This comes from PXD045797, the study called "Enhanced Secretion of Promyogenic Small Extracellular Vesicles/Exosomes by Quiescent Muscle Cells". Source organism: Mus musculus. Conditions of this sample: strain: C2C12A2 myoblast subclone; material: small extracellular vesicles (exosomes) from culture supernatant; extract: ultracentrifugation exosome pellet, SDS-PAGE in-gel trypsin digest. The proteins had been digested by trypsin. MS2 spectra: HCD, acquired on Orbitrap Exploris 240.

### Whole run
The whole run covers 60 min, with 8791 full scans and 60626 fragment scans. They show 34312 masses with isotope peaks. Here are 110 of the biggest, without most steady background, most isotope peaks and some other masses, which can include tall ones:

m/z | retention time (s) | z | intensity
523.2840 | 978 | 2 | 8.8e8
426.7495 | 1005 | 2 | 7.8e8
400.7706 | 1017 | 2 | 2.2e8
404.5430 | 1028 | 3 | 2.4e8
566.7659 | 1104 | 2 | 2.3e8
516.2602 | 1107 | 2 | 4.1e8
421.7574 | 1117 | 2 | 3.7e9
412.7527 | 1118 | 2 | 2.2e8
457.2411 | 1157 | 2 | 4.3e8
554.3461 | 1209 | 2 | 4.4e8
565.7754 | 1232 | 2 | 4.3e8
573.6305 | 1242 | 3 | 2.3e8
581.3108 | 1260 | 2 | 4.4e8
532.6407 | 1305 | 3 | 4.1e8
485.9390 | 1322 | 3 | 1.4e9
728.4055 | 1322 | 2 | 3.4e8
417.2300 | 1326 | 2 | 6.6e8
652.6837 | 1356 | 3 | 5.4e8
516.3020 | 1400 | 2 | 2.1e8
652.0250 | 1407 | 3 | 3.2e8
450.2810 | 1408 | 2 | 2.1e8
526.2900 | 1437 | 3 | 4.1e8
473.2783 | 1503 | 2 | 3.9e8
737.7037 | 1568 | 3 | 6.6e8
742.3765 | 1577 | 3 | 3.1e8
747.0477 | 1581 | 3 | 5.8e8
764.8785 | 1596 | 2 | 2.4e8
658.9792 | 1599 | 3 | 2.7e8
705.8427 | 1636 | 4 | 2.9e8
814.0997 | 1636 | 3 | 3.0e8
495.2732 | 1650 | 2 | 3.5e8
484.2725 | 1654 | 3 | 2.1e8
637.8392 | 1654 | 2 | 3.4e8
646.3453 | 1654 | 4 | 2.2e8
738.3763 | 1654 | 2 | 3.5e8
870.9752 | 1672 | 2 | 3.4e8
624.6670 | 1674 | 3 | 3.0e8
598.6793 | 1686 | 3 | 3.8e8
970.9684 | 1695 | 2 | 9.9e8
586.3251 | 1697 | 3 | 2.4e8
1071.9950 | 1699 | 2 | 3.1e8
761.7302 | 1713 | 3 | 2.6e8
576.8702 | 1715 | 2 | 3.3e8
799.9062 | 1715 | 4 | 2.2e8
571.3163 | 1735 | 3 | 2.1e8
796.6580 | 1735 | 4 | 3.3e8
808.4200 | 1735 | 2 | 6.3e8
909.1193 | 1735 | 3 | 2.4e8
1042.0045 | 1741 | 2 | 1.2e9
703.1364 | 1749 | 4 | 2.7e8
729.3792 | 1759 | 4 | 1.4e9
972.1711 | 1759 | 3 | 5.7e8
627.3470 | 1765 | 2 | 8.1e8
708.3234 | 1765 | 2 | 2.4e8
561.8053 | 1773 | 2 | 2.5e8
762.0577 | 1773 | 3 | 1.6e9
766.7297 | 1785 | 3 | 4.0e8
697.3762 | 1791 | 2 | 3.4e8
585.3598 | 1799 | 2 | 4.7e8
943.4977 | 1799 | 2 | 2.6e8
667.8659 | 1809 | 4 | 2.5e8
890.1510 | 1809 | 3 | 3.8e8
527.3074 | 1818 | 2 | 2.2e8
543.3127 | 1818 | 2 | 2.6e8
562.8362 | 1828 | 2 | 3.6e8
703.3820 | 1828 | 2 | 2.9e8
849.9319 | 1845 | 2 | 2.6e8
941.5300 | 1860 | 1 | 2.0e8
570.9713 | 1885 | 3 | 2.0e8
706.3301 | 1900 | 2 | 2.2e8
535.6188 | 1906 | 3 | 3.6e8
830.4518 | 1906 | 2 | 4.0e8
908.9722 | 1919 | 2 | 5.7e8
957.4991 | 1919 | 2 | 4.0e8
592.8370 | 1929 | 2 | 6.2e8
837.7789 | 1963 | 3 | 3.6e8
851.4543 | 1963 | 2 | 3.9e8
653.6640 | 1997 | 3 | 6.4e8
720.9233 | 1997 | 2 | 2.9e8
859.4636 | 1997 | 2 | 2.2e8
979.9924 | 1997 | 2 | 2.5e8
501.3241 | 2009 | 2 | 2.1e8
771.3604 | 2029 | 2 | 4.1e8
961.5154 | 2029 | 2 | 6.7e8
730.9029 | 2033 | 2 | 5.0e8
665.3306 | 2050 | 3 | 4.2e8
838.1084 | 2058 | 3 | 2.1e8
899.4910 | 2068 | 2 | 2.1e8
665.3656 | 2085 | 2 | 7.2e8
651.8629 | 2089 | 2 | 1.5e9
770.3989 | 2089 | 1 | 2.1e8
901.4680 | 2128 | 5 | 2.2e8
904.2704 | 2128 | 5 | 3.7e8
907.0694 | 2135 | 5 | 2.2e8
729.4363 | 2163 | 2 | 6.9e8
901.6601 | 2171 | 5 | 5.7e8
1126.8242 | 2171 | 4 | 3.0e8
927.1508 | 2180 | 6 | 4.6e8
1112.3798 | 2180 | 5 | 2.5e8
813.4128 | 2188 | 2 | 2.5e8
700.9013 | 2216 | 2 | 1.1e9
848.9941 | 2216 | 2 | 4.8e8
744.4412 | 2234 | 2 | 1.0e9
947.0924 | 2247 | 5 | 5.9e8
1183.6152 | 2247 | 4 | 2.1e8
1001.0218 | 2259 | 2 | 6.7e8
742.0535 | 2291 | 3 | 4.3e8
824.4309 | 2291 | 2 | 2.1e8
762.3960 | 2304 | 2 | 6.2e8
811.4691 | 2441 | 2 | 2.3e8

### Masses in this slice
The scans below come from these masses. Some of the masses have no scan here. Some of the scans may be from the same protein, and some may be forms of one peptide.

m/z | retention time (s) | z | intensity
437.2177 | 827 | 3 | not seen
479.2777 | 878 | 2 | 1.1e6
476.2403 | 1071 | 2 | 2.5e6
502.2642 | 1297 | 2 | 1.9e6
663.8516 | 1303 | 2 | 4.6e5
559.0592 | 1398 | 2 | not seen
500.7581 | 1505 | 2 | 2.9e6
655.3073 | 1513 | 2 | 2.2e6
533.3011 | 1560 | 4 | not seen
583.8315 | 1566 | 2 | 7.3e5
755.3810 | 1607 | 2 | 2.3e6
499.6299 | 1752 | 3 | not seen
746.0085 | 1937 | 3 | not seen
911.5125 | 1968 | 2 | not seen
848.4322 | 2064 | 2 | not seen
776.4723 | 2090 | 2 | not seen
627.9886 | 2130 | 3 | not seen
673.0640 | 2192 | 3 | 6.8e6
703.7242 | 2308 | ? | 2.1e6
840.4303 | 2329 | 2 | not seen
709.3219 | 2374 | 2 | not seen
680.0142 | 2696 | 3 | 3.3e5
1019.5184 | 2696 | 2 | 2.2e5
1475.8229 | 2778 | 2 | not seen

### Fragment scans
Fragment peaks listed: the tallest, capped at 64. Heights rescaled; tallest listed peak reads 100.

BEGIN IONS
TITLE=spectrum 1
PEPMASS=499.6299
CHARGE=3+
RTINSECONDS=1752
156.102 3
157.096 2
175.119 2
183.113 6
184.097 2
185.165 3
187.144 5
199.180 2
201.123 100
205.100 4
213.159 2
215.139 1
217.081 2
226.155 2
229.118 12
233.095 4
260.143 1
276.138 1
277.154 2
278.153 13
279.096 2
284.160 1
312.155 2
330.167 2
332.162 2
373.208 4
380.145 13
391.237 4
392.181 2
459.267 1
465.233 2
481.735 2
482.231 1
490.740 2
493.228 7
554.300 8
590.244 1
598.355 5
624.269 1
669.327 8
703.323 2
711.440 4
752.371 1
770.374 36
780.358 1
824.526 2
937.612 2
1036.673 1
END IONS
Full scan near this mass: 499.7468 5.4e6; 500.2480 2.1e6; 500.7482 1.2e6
ID: DITMVLILPKPEK [0.95]
Ion assignments:
int. VL-CO 185.165
int. IT-CO 187.144
a2 201.123
int. TM-CO 205.100
int. VL 213.159
int. IT 215.139
int. PK 226.155
b2 229.118
int. TM 233.095
b3-H2O 312.155
b3 330.167
int. TMV 332.162
y3 373.208
y5 598.355
y6 711.440
y7 824.526
y8 937.612
y9 1036.673

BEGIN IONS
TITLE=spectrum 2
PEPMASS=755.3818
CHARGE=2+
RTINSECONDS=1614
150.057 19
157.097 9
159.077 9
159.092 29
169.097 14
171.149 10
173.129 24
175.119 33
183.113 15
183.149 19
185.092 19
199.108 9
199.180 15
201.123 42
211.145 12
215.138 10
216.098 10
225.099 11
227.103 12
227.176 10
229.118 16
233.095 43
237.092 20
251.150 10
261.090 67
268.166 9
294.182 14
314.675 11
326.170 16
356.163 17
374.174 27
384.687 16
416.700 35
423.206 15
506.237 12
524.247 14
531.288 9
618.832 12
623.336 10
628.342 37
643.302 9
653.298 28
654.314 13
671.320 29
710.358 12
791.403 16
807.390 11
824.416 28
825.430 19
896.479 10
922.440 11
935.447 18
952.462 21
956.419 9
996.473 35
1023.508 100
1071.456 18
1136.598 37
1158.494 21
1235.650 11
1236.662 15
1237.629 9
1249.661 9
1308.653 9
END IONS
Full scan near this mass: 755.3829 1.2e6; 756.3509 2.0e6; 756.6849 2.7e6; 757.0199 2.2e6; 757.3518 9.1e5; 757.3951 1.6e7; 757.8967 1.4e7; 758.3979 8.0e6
ID: EMLIAQNSSLEFK [0.99]
Protein: E3 ubiquitin-protein ligase RMND5A (Rmnd5a, Q80YQ8)
Ion assignments:
a2 233.095
b2 261.090
y2 294.182
b3-H2O 356.163
b3 374.174
y5 623.336
y7-NH3 807.390
y7 824.416
y8-NH3 935.447
y8 952.462
y9 1023.508
y10 1136.598
y11 1249.661

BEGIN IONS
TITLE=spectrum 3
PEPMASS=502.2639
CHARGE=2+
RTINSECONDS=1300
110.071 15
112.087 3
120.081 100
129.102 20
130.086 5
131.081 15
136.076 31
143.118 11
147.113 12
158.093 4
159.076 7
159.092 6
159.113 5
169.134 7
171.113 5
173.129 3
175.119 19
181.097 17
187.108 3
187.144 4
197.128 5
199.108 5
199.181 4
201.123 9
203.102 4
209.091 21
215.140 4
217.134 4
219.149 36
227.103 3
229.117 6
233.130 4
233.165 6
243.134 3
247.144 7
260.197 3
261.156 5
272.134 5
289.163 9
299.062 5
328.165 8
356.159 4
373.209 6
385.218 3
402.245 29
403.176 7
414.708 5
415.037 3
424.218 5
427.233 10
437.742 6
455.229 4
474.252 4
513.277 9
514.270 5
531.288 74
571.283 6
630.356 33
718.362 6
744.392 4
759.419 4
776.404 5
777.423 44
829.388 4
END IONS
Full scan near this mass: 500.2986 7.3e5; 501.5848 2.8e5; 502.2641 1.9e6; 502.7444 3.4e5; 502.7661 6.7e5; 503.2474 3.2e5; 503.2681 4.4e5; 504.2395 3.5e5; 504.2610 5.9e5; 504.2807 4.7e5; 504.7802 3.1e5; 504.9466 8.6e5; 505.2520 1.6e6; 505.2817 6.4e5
ID: EPFVELNR [0.99]
Protein: E3 ubiquitin-protein ligase RMND5A (Rmnd5a, Q80YQ8)
Ion assignments:
immonium R-NH3 112.087
immonium F 120.081
y1-NH3 158.093
y1 175.119
a2 199.108
int. VE-CO 201.123
b2-H2O 209.091
int. EL-CO 215.140
int. FV-CO 219.149
b2 227.103
int. VE 229.117
int. EL 243.134
int. FV 247.144
y2-NH3 272.134
y2 289.163
b3-H2O 356.159
y3-NH3 385.218
y3 402.245
y7^2 437.742
b4-H2O 455.229
y4-H2O 513.277
y4 531.288
y5 630.356
y6-H2O 759.419
y6 777.423

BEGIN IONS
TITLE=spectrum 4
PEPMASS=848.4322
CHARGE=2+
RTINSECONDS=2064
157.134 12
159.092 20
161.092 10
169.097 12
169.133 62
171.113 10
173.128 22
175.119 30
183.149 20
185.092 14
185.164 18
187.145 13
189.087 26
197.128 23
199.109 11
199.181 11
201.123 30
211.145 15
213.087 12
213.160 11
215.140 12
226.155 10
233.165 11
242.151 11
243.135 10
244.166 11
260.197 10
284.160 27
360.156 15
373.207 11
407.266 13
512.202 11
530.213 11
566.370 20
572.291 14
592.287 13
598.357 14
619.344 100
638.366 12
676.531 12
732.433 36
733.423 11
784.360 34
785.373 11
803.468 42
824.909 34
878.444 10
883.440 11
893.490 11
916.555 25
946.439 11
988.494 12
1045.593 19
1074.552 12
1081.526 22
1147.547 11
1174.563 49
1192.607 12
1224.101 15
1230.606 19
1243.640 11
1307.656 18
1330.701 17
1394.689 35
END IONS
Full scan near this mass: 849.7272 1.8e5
ID: TSISDM(+15.99)ELALPDFLK [0.99]
Protein: Cartilage-associated protein (Crtap, Q9CYD3)
Ion assignments:
a2 161.092
b2 189.087
y2 260.197
b3-H2O 284.160
int. PDF 360.156
y3 407.266
y5 619.344
y6 732.433
y7 803.468
y8 916.555
y9 1045.593
b11 1174.563
y11 1307.656
y12 1394.689

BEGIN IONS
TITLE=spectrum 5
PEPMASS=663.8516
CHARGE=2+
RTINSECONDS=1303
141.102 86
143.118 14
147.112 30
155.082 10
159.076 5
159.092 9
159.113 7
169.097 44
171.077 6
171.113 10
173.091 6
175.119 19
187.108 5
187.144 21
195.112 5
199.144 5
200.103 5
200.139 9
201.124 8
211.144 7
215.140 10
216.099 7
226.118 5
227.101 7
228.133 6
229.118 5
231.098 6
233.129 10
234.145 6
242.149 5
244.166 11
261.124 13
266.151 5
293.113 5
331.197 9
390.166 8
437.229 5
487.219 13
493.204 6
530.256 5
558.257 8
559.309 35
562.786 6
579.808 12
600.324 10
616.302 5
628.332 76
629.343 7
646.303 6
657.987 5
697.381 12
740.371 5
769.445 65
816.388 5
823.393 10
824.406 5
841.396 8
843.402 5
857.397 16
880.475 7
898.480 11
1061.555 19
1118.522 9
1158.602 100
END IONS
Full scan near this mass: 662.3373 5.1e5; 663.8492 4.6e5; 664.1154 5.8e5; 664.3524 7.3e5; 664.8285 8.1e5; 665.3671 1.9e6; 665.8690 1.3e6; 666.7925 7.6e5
ID: APPYEPLPESVK [0.99]
Protein: DNA topoisomerase 1 (Top1, Q04750)
Ion assignments:
a2 141.102
y1 147.112
int. SV-CO 159.113
b2 169.097
int. SV 187.108
int. PP 195.112
int. PL 211.144
int. EP 227.101
int. PY-CO 233.129
int. PY 261.124
b3 266.151
int. YE 293.113
int. PYE 390.166
int. PPYE 487.219
b5 558.257
y5 559.309
y10^2 579.808
y11^2 628.332
y7 769.445
y8-H2O 880.475
y8 898.480
y9 1061.555
y10 1158.602

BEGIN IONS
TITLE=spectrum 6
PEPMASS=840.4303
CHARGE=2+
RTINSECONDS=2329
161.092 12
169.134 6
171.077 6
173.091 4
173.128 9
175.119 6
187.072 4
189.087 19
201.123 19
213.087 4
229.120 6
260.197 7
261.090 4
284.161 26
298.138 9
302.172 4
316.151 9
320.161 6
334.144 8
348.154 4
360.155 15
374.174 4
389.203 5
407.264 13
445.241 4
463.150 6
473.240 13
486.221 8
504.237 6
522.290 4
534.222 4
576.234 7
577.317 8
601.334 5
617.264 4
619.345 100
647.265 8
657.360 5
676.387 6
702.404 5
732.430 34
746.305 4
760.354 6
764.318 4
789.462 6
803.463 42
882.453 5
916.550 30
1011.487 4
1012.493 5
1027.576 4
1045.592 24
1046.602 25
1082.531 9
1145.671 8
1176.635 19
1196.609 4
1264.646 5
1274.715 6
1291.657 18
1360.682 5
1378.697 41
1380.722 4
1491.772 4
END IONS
Against scan 4, the neutral mass is about 16.00 Da lighter. Recurring here: scan 4's b2, y2, y3, y5, y6, y7, y8 and y9. Moved by the same mass: scan 4's y11 to 1291.657, y12 to 1378.697.
ID: TSISDMELALPDFLK [0.99]
Protein: Cartilage-associated protein (Crtap, Q9CYD3)
Ion assignments:
a2 161.092
b2-H2O 171.077
int. SI-CO 173.128
b2 189.087
int. SI 201.123
int. PD 213.087
y2 260.197
int. ME 261.090
b3-H2O 284.161
int. ISD-H2O 298.138
b3 302.172
int. ISD 316.151
int. PDF 360.155
int. MEL 374.174
b4 389.203
y3 407.264
int. SDME 463.150
int. LPDF 473.240
b5-H2O 486.221
b5 504.237
y4 522.290
y5-H2O 601.334
b6-H2O 617.264
y5 619.345
y6 732.430
b7-H2O 746.305
b7 764.318
y7 803.463
y8 916.550
y9-H2O 1027.576
y9 1045.592
y9+i 1046.602
y10 1176.635
y11 1291.657
y12-H2O 1360.682
y12 1378.697
y13 1491.772

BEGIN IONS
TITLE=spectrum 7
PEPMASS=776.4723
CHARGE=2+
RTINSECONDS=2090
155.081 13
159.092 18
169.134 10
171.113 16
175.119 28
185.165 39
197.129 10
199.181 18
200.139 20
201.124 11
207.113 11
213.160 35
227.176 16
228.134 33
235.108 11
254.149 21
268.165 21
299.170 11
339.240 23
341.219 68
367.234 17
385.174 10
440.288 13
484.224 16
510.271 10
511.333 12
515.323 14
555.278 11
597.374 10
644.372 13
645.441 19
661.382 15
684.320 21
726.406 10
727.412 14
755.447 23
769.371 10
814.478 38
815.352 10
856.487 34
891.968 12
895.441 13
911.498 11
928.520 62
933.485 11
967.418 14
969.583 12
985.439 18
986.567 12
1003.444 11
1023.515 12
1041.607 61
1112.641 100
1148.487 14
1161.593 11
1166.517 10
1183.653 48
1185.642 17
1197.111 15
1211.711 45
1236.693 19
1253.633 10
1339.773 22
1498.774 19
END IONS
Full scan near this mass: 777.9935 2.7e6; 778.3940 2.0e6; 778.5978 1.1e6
ID: IVQVALNGLENILR [0.90]
Protein: Importin subunit alpha-5 (Kpna1, Q60960) (or a close relative)
Ion assignments:
int. VA 171.113
y1 175.119
a2 185.165
int. IL-CO 199.181
int. VQ-CO 200.139
b2 213.160
int. IL 227.176
int. VQ 228.134
int. QVA 299.170
b3 341.219
b4 440.288
y5 644.372
y12-H2O^2 661.382
y7 814.478
y8-NH3 911.498
y8 928.520
y9 1041.607
y10 1112.641
y11 1211.711
y12 1339.773

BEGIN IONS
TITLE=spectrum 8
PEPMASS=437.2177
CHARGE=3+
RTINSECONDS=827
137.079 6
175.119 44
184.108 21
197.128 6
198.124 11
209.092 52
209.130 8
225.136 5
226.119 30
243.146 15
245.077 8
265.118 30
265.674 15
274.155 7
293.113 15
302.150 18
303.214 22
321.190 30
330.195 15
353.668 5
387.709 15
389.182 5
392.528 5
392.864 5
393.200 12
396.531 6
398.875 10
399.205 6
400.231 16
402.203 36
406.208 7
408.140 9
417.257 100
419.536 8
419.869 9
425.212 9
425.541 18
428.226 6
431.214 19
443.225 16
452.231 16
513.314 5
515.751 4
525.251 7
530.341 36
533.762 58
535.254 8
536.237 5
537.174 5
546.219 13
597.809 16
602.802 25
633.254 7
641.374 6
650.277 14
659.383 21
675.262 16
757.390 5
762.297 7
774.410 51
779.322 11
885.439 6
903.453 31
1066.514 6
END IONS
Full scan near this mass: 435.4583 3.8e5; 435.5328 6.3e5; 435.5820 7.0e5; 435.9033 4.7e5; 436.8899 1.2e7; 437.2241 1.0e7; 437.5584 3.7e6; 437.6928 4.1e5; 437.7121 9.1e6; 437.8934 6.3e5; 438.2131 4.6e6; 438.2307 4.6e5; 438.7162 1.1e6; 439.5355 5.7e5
ID: STVTM(+15.99)DELRNK [0.99]
Protein: Alpha-actinin-2 (Actn2, Q9JI91)
Ion assignments:
y3^2 209.130
y2-H2O 243.146
int. DE 245.077
y4^2 265.674
y5-H2O^2 321.190
y5^2 330.195
y6^2 387.709
y3-NH3 400.231
y3 417.257
precursor-H2O^3 431.214
y4-NH3 513.314
b9^2 525.251
y4 530.341
b5 536.237
y10-H2O^2 602.802
b6-H2O 633.254
y5-H2O 641.374
y5 659.383
y6-NH3 757.390
b7-H2O 762.297
y6 774.410

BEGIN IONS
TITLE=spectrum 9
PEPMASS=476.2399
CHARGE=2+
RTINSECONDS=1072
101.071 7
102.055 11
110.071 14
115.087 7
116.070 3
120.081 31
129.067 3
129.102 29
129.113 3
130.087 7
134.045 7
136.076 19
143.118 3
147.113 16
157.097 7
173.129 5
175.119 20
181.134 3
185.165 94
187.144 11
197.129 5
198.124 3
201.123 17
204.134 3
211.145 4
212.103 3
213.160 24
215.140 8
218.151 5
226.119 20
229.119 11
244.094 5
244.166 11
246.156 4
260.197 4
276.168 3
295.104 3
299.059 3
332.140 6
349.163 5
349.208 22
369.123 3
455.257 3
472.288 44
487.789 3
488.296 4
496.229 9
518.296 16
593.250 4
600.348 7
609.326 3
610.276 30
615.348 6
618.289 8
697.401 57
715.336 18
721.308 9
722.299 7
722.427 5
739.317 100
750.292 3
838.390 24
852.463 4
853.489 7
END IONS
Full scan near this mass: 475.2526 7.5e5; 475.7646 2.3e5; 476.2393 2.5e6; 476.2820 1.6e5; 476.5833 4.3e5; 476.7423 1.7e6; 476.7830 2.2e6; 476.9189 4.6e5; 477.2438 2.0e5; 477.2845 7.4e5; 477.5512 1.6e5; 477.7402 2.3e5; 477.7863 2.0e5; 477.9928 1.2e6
ID: LVENFC(+71.04)R [0.99]
Ion assignments:
immonium E 102.055
immonium F 120.081
immonium R 129.113
y1 175.119
a2 185.165
int. VE-CO 201.123
b2 213.160
int. VE 229.119
int. EN 244.094
y2-NH3 332.140
y2 349.163
y3 496.229
y4-NH3 593.250
y4 610.276
y5-H2O 721.308
y5-NH3 722.299
y5 739.317
y6 838.390

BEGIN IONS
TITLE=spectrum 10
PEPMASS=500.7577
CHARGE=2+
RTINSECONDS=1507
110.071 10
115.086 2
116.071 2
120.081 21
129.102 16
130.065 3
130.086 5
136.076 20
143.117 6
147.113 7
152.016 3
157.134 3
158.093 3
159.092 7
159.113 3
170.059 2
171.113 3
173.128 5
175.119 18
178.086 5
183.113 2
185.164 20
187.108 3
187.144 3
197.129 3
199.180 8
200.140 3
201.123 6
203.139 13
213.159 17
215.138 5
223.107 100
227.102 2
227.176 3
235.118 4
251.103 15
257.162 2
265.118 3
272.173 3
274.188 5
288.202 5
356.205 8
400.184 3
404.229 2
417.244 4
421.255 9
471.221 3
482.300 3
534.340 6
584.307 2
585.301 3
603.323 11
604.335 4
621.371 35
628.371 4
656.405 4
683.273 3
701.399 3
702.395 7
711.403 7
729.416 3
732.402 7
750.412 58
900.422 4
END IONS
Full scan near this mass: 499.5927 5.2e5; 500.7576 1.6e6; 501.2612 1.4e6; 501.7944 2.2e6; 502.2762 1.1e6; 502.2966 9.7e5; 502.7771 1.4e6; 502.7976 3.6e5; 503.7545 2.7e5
ID: SYESLFVR [0.99]
Protein: Cartilage-associated protein (Crtap, Q9CYD3)
Ion assignments:
immonium F 120.081
immonium Y 136.076
y1-NH3 158.093
int. SL-CO 173.128
y1 175.119
int. SL-H2O 183.113
int. SL 201.123
a2 223.107
b2 251.103
y2-NH3 257.162
y2 274.188
y3-NH3 404.229
y3 421.255
y4 534.340
y5 621.371
y6-H2O 732.402
y6 750.412

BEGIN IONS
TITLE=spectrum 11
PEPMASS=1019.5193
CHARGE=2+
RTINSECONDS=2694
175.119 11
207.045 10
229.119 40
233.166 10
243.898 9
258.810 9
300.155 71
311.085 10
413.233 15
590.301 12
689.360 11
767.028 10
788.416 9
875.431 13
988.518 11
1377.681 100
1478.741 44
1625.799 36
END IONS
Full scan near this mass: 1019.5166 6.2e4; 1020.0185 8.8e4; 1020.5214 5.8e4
ID: DLALFTPYEIWVEATNR [0.99]
Protein: Cytokine receptor-like factor 1 (Crlf1, Q9JM58)
Ion assignments:
y1 175.119
b2 229.119
b3 300.155
b4 413.233
y6 689.360
y7 875.431
y8 988.518
y11 1377.681
y12 1478.741
y13 1625.799

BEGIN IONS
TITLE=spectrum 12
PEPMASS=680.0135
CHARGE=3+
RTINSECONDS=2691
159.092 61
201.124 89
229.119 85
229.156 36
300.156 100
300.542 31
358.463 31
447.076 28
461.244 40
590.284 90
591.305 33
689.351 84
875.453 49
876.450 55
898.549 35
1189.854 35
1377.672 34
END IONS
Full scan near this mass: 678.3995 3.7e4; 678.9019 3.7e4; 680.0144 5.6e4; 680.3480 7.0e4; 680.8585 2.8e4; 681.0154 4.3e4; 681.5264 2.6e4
The same neutral mass as scan 11, in a different charge state and at about the same time. Shared peaks include scan 11's b2, b3, y6 and y11.
ID: DLALFTPYEIWVEATNR [0.90]
Protein: Cytokine receptor-like factor 1 (Crlf1, Q9JM58)
Ion assignments:
immonium W 159.092
a2 201.124
b2 229.119
b3 300.156
y4 461.244
y5 590.284
y6 689.351
y7 875.453
y11 1377.672

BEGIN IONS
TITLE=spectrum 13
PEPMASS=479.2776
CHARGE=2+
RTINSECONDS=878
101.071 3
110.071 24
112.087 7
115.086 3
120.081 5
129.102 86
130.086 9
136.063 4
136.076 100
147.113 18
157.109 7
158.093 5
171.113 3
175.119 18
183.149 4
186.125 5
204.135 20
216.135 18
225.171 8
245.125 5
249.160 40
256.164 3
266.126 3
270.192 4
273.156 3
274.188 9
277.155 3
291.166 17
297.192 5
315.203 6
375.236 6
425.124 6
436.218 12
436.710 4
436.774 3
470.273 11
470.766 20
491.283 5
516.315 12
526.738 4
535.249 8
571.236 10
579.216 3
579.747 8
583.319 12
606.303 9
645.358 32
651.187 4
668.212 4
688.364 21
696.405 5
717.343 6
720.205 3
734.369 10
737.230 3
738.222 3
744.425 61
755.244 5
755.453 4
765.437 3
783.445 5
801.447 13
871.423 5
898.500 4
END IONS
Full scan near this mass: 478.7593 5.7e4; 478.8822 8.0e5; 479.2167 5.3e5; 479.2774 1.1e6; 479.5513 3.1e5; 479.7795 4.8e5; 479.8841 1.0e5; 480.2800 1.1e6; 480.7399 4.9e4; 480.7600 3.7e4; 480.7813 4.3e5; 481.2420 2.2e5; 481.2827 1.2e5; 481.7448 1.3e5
ID: RLPSELSR [0.99]
Protein: Cytokine receptor-like factor 1 (Crlf1, Q9JM58)
Ion assignments:
immonium R-NH3 112.087
y1-H2O 157.109
y1-NH3 158.093
y1 175.119
y2-NH3 245.125
b2 270.192
y3 375.236
precursor-H2O^2 470.273
precursor-NH3^2 470.766
b5 583.319
y6 688.364
b6 696.405
y7 801.447

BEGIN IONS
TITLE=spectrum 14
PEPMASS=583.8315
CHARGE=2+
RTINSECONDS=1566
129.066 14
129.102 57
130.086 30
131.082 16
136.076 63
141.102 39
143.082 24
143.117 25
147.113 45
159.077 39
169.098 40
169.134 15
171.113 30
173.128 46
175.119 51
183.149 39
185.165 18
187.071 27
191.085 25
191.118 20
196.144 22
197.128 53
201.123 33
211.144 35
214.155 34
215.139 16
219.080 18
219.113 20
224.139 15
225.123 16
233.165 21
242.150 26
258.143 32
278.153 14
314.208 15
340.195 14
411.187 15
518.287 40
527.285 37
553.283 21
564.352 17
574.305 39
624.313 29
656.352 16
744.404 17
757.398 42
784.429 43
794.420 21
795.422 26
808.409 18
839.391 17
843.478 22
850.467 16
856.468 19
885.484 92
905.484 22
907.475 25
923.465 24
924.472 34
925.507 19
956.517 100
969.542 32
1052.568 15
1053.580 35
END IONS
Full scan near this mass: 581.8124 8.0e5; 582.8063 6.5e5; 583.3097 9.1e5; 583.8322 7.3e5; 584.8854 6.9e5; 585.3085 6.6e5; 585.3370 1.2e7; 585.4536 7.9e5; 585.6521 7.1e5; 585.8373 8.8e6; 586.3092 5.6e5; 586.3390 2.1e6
ID: LPATGYLIYR [0.99]
Protein: Ras and Rab interactor 1 (Rin1, Q921Q7)
Ion assignments:
immonium Y 136.076
y1 175.119
a2 183.149
b2 211.144
y9-H2O^2 518.287
y9^2 527.285
y4 564.352
y6 784.429
y7 885.484
y8 956.517
y9 1053.580

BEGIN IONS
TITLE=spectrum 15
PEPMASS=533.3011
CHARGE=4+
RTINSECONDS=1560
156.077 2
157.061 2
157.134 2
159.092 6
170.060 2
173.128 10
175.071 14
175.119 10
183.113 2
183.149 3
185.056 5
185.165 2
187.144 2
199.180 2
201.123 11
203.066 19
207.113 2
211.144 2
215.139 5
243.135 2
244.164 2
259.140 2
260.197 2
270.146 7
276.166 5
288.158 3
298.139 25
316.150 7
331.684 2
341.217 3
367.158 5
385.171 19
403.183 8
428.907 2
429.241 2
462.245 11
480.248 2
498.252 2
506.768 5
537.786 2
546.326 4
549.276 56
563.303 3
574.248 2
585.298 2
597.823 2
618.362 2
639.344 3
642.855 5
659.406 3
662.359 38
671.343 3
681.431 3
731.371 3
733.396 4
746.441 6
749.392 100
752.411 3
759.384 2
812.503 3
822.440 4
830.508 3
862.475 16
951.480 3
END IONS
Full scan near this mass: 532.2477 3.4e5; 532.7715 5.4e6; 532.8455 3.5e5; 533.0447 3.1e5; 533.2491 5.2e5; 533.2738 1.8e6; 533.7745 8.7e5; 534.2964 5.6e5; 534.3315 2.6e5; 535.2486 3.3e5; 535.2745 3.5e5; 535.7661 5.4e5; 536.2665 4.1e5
ID: SPQHILGLPIGQHIYLSTR [0.65]
Protein: NADH-cytochrome b5 reductase 3 (Cyb5r3, Q9DCN2), if the peptide is right
Ion assignments:
y1 175.119
y2-NH3 259.140
y2 276.166
y11^3 428.907
y11^3+i 429.241
y9^2 537.786
y5 639.344
y11^2 642.855
b7 733.396

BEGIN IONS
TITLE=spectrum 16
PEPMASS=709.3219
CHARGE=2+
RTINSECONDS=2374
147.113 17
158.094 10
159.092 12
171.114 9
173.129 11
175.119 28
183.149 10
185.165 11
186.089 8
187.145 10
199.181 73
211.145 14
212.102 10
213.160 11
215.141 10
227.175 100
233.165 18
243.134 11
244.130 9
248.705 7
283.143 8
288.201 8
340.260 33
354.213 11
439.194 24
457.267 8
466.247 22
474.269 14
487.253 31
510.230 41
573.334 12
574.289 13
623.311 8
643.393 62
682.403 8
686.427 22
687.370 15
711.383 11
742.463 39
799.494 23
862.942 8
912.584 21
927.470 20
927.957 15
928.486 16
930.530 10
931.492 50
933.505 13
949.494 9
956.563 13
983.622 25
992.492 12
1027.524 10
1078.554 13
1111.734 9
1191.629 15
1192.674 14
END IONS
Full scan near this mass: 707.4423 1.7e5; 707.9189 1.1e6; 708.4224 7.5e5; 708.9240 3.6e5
ID: none found

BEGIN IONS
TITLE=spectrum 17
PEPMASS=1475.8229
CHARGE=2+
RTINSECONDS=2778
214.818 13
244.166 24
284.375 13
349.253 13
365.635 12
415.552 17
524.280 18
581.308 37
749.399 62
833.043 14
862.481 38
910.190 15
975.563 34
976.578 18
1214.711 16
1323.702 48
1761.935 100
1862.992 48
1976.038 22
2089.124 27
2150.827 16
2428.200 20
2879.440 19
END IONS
ID: (-17.03)-QLLWGPALLITPVLEPGKTEVTGYFPK [0.90]
Protein: Lysosomal alpha-glucosidase (Gaa, P70699)
Ion assignments:
y2 244.166
b4 524.280
b5 581.308
b7 749.399
b8 862.481
b9 975.563
y12 1323.702
y16 1761.935
y17 1862.992
y19 2089.124

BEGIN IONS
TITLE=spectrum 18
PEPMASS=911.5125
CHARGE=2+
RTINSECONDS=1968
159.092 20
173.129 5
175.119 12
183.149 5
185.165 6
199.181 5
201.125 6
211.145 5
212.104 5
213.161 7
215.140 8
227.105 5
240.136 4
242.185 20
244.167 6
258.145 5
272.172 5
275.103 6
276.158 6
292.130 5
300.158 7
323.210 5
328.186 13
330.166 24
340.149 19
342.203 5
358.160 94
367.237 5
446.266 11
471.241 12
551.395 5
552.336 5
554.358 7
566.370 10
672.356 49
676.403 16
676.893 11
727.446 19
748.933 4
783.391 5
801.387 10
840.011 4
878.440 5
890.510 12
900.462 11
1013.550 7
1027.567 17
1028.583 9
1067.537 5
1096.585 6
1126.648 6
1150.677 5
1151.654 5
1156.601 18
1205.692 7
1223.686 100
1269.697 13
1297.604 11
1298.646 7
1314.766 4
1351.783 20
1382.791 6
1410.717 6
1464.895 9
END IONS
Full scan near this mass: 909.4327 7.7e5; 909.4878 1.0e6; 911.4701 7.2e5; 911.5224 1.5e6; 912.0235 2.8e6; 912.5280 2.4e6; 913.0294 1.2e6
ID: (+27.99)-DTIIKPLLVEPEGLEK [0.85]
Ion assignments:
int. PL-CO 183.149
int. LV-CO 185.165
int. PL 211.145
int. LV 213.161
int. TI 215.140
int. EP 227.105
int. IK 242.185
y2-H2O 258.145
y2 276.158
a3 330.166
b3-H2O 340.149
int. LVE 342.203
b3 358.160
y4 446.266
b4 471.241
int. PLLVE 552.336
y6 672.356
y12^2 676.403
y7-H2O 783.391
y7 801.387
y15^2 840.011
y8 900.462
y9 1013.550
y10 1126.648
b10 1150.677
y11-H2O 1205.692
y11 1223.686
y12 1351.783
y13 1464.895

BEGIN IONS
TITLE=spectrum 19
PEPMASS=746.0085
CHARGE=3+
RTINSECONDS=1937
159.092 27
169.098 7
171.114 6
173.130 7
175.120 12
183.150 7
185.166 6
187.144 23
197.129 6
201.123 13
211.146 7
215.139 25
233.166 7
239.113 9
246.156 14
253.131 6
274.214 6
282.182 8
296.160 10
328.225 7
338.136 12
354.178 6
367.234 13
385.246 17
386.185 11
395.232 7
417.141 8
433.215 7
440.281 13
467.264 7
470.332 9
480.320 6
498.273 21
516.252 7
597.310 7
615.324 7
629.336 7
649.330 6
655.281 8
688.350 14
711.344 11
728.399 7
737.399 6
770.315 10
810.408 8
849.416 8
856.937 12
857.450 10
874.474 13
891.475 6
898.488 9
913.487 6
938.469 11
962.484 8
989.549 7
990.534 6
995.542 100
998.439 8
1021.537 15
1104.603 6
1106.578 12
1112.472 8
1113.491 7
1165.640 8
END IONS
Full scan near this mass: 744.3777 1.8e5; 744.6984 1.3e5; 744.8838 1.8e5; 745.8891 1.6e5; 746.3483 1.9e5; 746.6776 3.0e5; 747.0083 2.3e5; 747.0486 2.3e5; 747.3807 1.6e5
ID: THFPLDVQWNDLDYMDAR [0.99]
Protein: Lysosomal alpha-glucosidase (Gaa, P70699)
Ion assignments:
immonium W 159.092
y1 175.120
b2 239.113
y2 246.156
b3 386.185
y5 655.281
b6 711.344
y6 770.315
b7 810.408
b8 938.469
y8 998.439
y9 1112.472

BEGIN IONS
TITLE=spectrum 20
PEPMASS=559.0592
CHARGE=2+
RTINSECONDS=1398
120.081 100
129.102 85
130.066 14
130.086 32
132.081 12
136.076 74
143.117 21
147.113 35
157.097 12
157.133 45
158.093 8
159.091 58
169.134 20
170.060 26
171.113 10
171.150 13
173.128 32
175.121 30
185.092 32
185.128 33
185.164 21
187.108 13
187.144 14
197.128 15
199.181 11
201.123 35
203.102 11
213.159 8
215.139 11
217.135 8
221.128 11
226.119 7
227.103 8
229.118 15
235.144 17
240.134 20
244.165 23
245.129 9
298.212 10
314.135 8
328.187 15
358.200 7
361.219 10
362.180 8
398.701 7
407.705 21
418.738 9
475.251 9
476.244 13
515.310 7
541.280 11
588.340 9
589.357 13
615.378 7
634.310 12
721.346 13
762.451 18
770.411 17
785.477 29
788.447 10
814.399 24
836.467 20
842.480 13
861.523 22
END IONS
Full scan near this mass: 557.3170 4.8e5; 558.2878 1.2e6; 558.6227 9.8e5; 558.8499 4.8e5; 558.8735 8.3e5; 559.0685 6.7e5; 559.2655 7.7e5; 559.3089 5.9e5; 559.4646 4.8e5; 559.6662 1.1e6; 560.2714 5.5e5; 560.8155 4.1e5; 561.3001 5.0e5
ID: unidentified

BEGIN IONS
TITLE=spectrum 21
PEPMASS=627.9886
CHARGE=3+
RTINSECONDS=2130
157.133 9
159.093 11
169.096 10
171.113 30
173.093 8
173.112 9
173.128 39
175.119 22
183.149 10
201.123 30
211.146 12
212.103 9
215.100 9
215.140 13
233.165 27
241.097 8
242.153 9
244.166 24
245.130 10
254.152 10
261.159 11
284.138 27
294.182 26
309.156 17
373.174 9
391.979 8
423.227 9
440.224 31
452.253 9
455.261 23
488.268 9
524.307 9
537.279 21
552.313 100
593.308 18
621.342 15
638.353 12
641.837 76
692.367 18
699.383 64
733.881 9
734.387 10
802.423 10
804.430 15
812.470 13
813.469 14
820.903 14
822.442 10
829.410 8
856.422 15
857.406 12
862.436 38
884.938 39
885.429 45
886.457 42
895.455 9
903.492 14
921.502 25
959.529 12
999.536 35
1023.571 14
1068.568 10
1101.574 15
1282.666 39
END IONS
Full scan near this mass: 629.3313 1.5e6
ID: LGAC(+71.04)DNTLKELMEVFK [0.75]
Ion assignments:
b2 171.113
b3 242.153
y2 294.182
y12^2 733.881
y12^2+i 734.387
y13^2 820.903
y14^2 856.422
y15^2 884.938
y7 895.455
y8 1023.571

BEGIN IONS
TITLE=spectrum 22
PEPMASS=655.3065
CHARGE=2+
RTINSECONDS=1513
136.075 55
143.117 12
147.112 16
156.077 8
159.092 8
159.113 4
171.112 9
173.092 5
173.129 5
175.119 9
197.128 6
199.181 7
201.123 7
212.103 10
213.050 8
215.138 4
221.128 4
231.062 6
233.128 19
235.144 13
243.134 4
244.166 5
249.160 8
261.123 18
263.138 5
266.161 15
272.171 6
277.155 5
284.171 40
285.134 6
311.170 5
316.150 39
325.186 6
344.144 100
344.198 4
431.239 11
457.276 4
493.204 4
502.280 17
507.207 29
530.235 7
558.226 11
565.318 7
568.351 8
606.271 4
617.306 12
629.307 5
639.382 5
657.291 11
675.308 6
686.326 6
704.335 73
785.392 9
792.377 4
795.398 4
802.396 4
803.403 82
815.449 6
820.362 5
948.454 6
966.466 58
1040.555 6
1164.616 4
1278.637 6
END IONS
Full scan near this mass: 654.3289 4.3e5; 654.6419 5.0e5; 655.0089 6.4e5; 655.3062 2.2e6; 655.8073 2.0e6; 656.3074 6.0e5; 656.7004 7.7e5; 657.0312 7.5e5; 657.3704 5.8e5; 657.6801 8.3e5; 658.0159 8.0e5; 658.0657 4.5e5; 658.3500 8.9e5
ID: DDLYVSDAFHK [0.99]
Protein: Antithrombin-III (Serpinc1, P32261)
Ion assignments:
immonium Y 136.075
y1 147.112
b2-H2O 213.050
b2 231.062
int. YV-CO 235.144
int. LY-CO 249.160
int. YV 263.138
y2-H2O 266.161
int. LY 277.155
y2 284.171
int. FH 285.134
a3 316.150
b3 344.144
y3 431.239
y4 502.280
b4 507.207
b5 606.271
y5 617.306
y6-H2O 686.326
y6 704.335
y7-H2O 785.392
y7 803.403
y8-H2O 948.454
y8 966.466

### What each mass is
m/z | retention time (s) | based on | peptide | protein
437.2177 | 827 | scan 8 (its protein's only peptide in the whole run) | STVTM(+15.99)DELRNK | Actn2 (rests on one peptide)
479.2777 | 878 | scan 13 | RLPSELSR | Crlf1
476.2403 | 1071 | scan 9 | LVENFC(+71.04)R | -
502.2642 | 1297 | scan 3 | EPFVELNR | Rmnd5a
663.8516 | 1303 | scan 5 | APPYEPLPESVK | Top1
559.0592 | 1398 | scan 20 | unknown | -
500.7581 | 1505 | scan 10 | SYESLFVR | Crtap
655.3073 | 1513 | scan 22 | DDLYVSDAFHK | Serpinc1
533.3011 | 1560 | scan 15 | SPQHILGLPIGQHIYLSTR (uncertain) | Cyb5r3, if the peptide is right
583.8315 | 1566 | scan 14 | LPATGYLIYR | Rin1
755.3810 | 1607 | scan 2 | EMLIAQNSSLEFK | Rmnd5a
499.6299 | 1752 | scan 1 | DITMVLILPKPEK | -
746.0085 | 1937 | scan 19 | THFPLDVQWNDLDYMDAR | Gaa
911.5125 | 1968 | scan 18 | (+27.99)-DTIIKPLLVEPEGLEK | -
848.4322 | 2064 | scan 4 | TSISDM(+15.99)ELALPDFLK | Crtap
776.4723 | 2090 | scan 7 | IVQVALNGLENILR | Kpna1 (or a close relative)
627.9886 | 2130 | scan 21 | LGAC(+71.04)DNTLKELMEVFK (uncertain) | -
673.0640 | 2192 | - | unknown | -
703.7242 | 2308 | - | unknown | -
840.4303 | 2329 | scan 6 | TSISDMELALPDFLK | Crtap
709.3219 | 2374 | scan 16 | unknown | -
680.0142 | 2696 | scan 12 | DLALFTPYEIWVEATNR | Crlf1
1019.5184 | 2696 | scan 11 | DLALFTPYEIWVEATNR | Crlf1
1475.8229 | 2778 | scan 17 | (-17.03)-QLLWGPALLITPVLEPGKTEVTGYFPK | Gaa

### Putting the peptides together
- Scans 2 and 3: 2 peptides of E3 ubiquitin-protein ligase RMND5A (Rmnd5a, Q80YQ8). These scans cover residues 152-159 and 181-193 of its 391 residues.
- Scans 4, 6 and 10: 2 peptides of Cartilage-associated protein (Crtap, Q9CYD3). These scans cover residues 204-211 and 223-237 of its 400 residues.
- Scans 11, 12 and 13: 2 peptides of Cytokine receptor-like factor 1 (Crlf1, Q9JM58). These scans cover residues 85-92 and 203-219 of its 425 residues.
- Scans 17 and 19: 2 peptides of Lysosomal alpha-glucosidase (Gaa, P70699). These scans cover residues 394-411 and 743-769 of its 953 residues.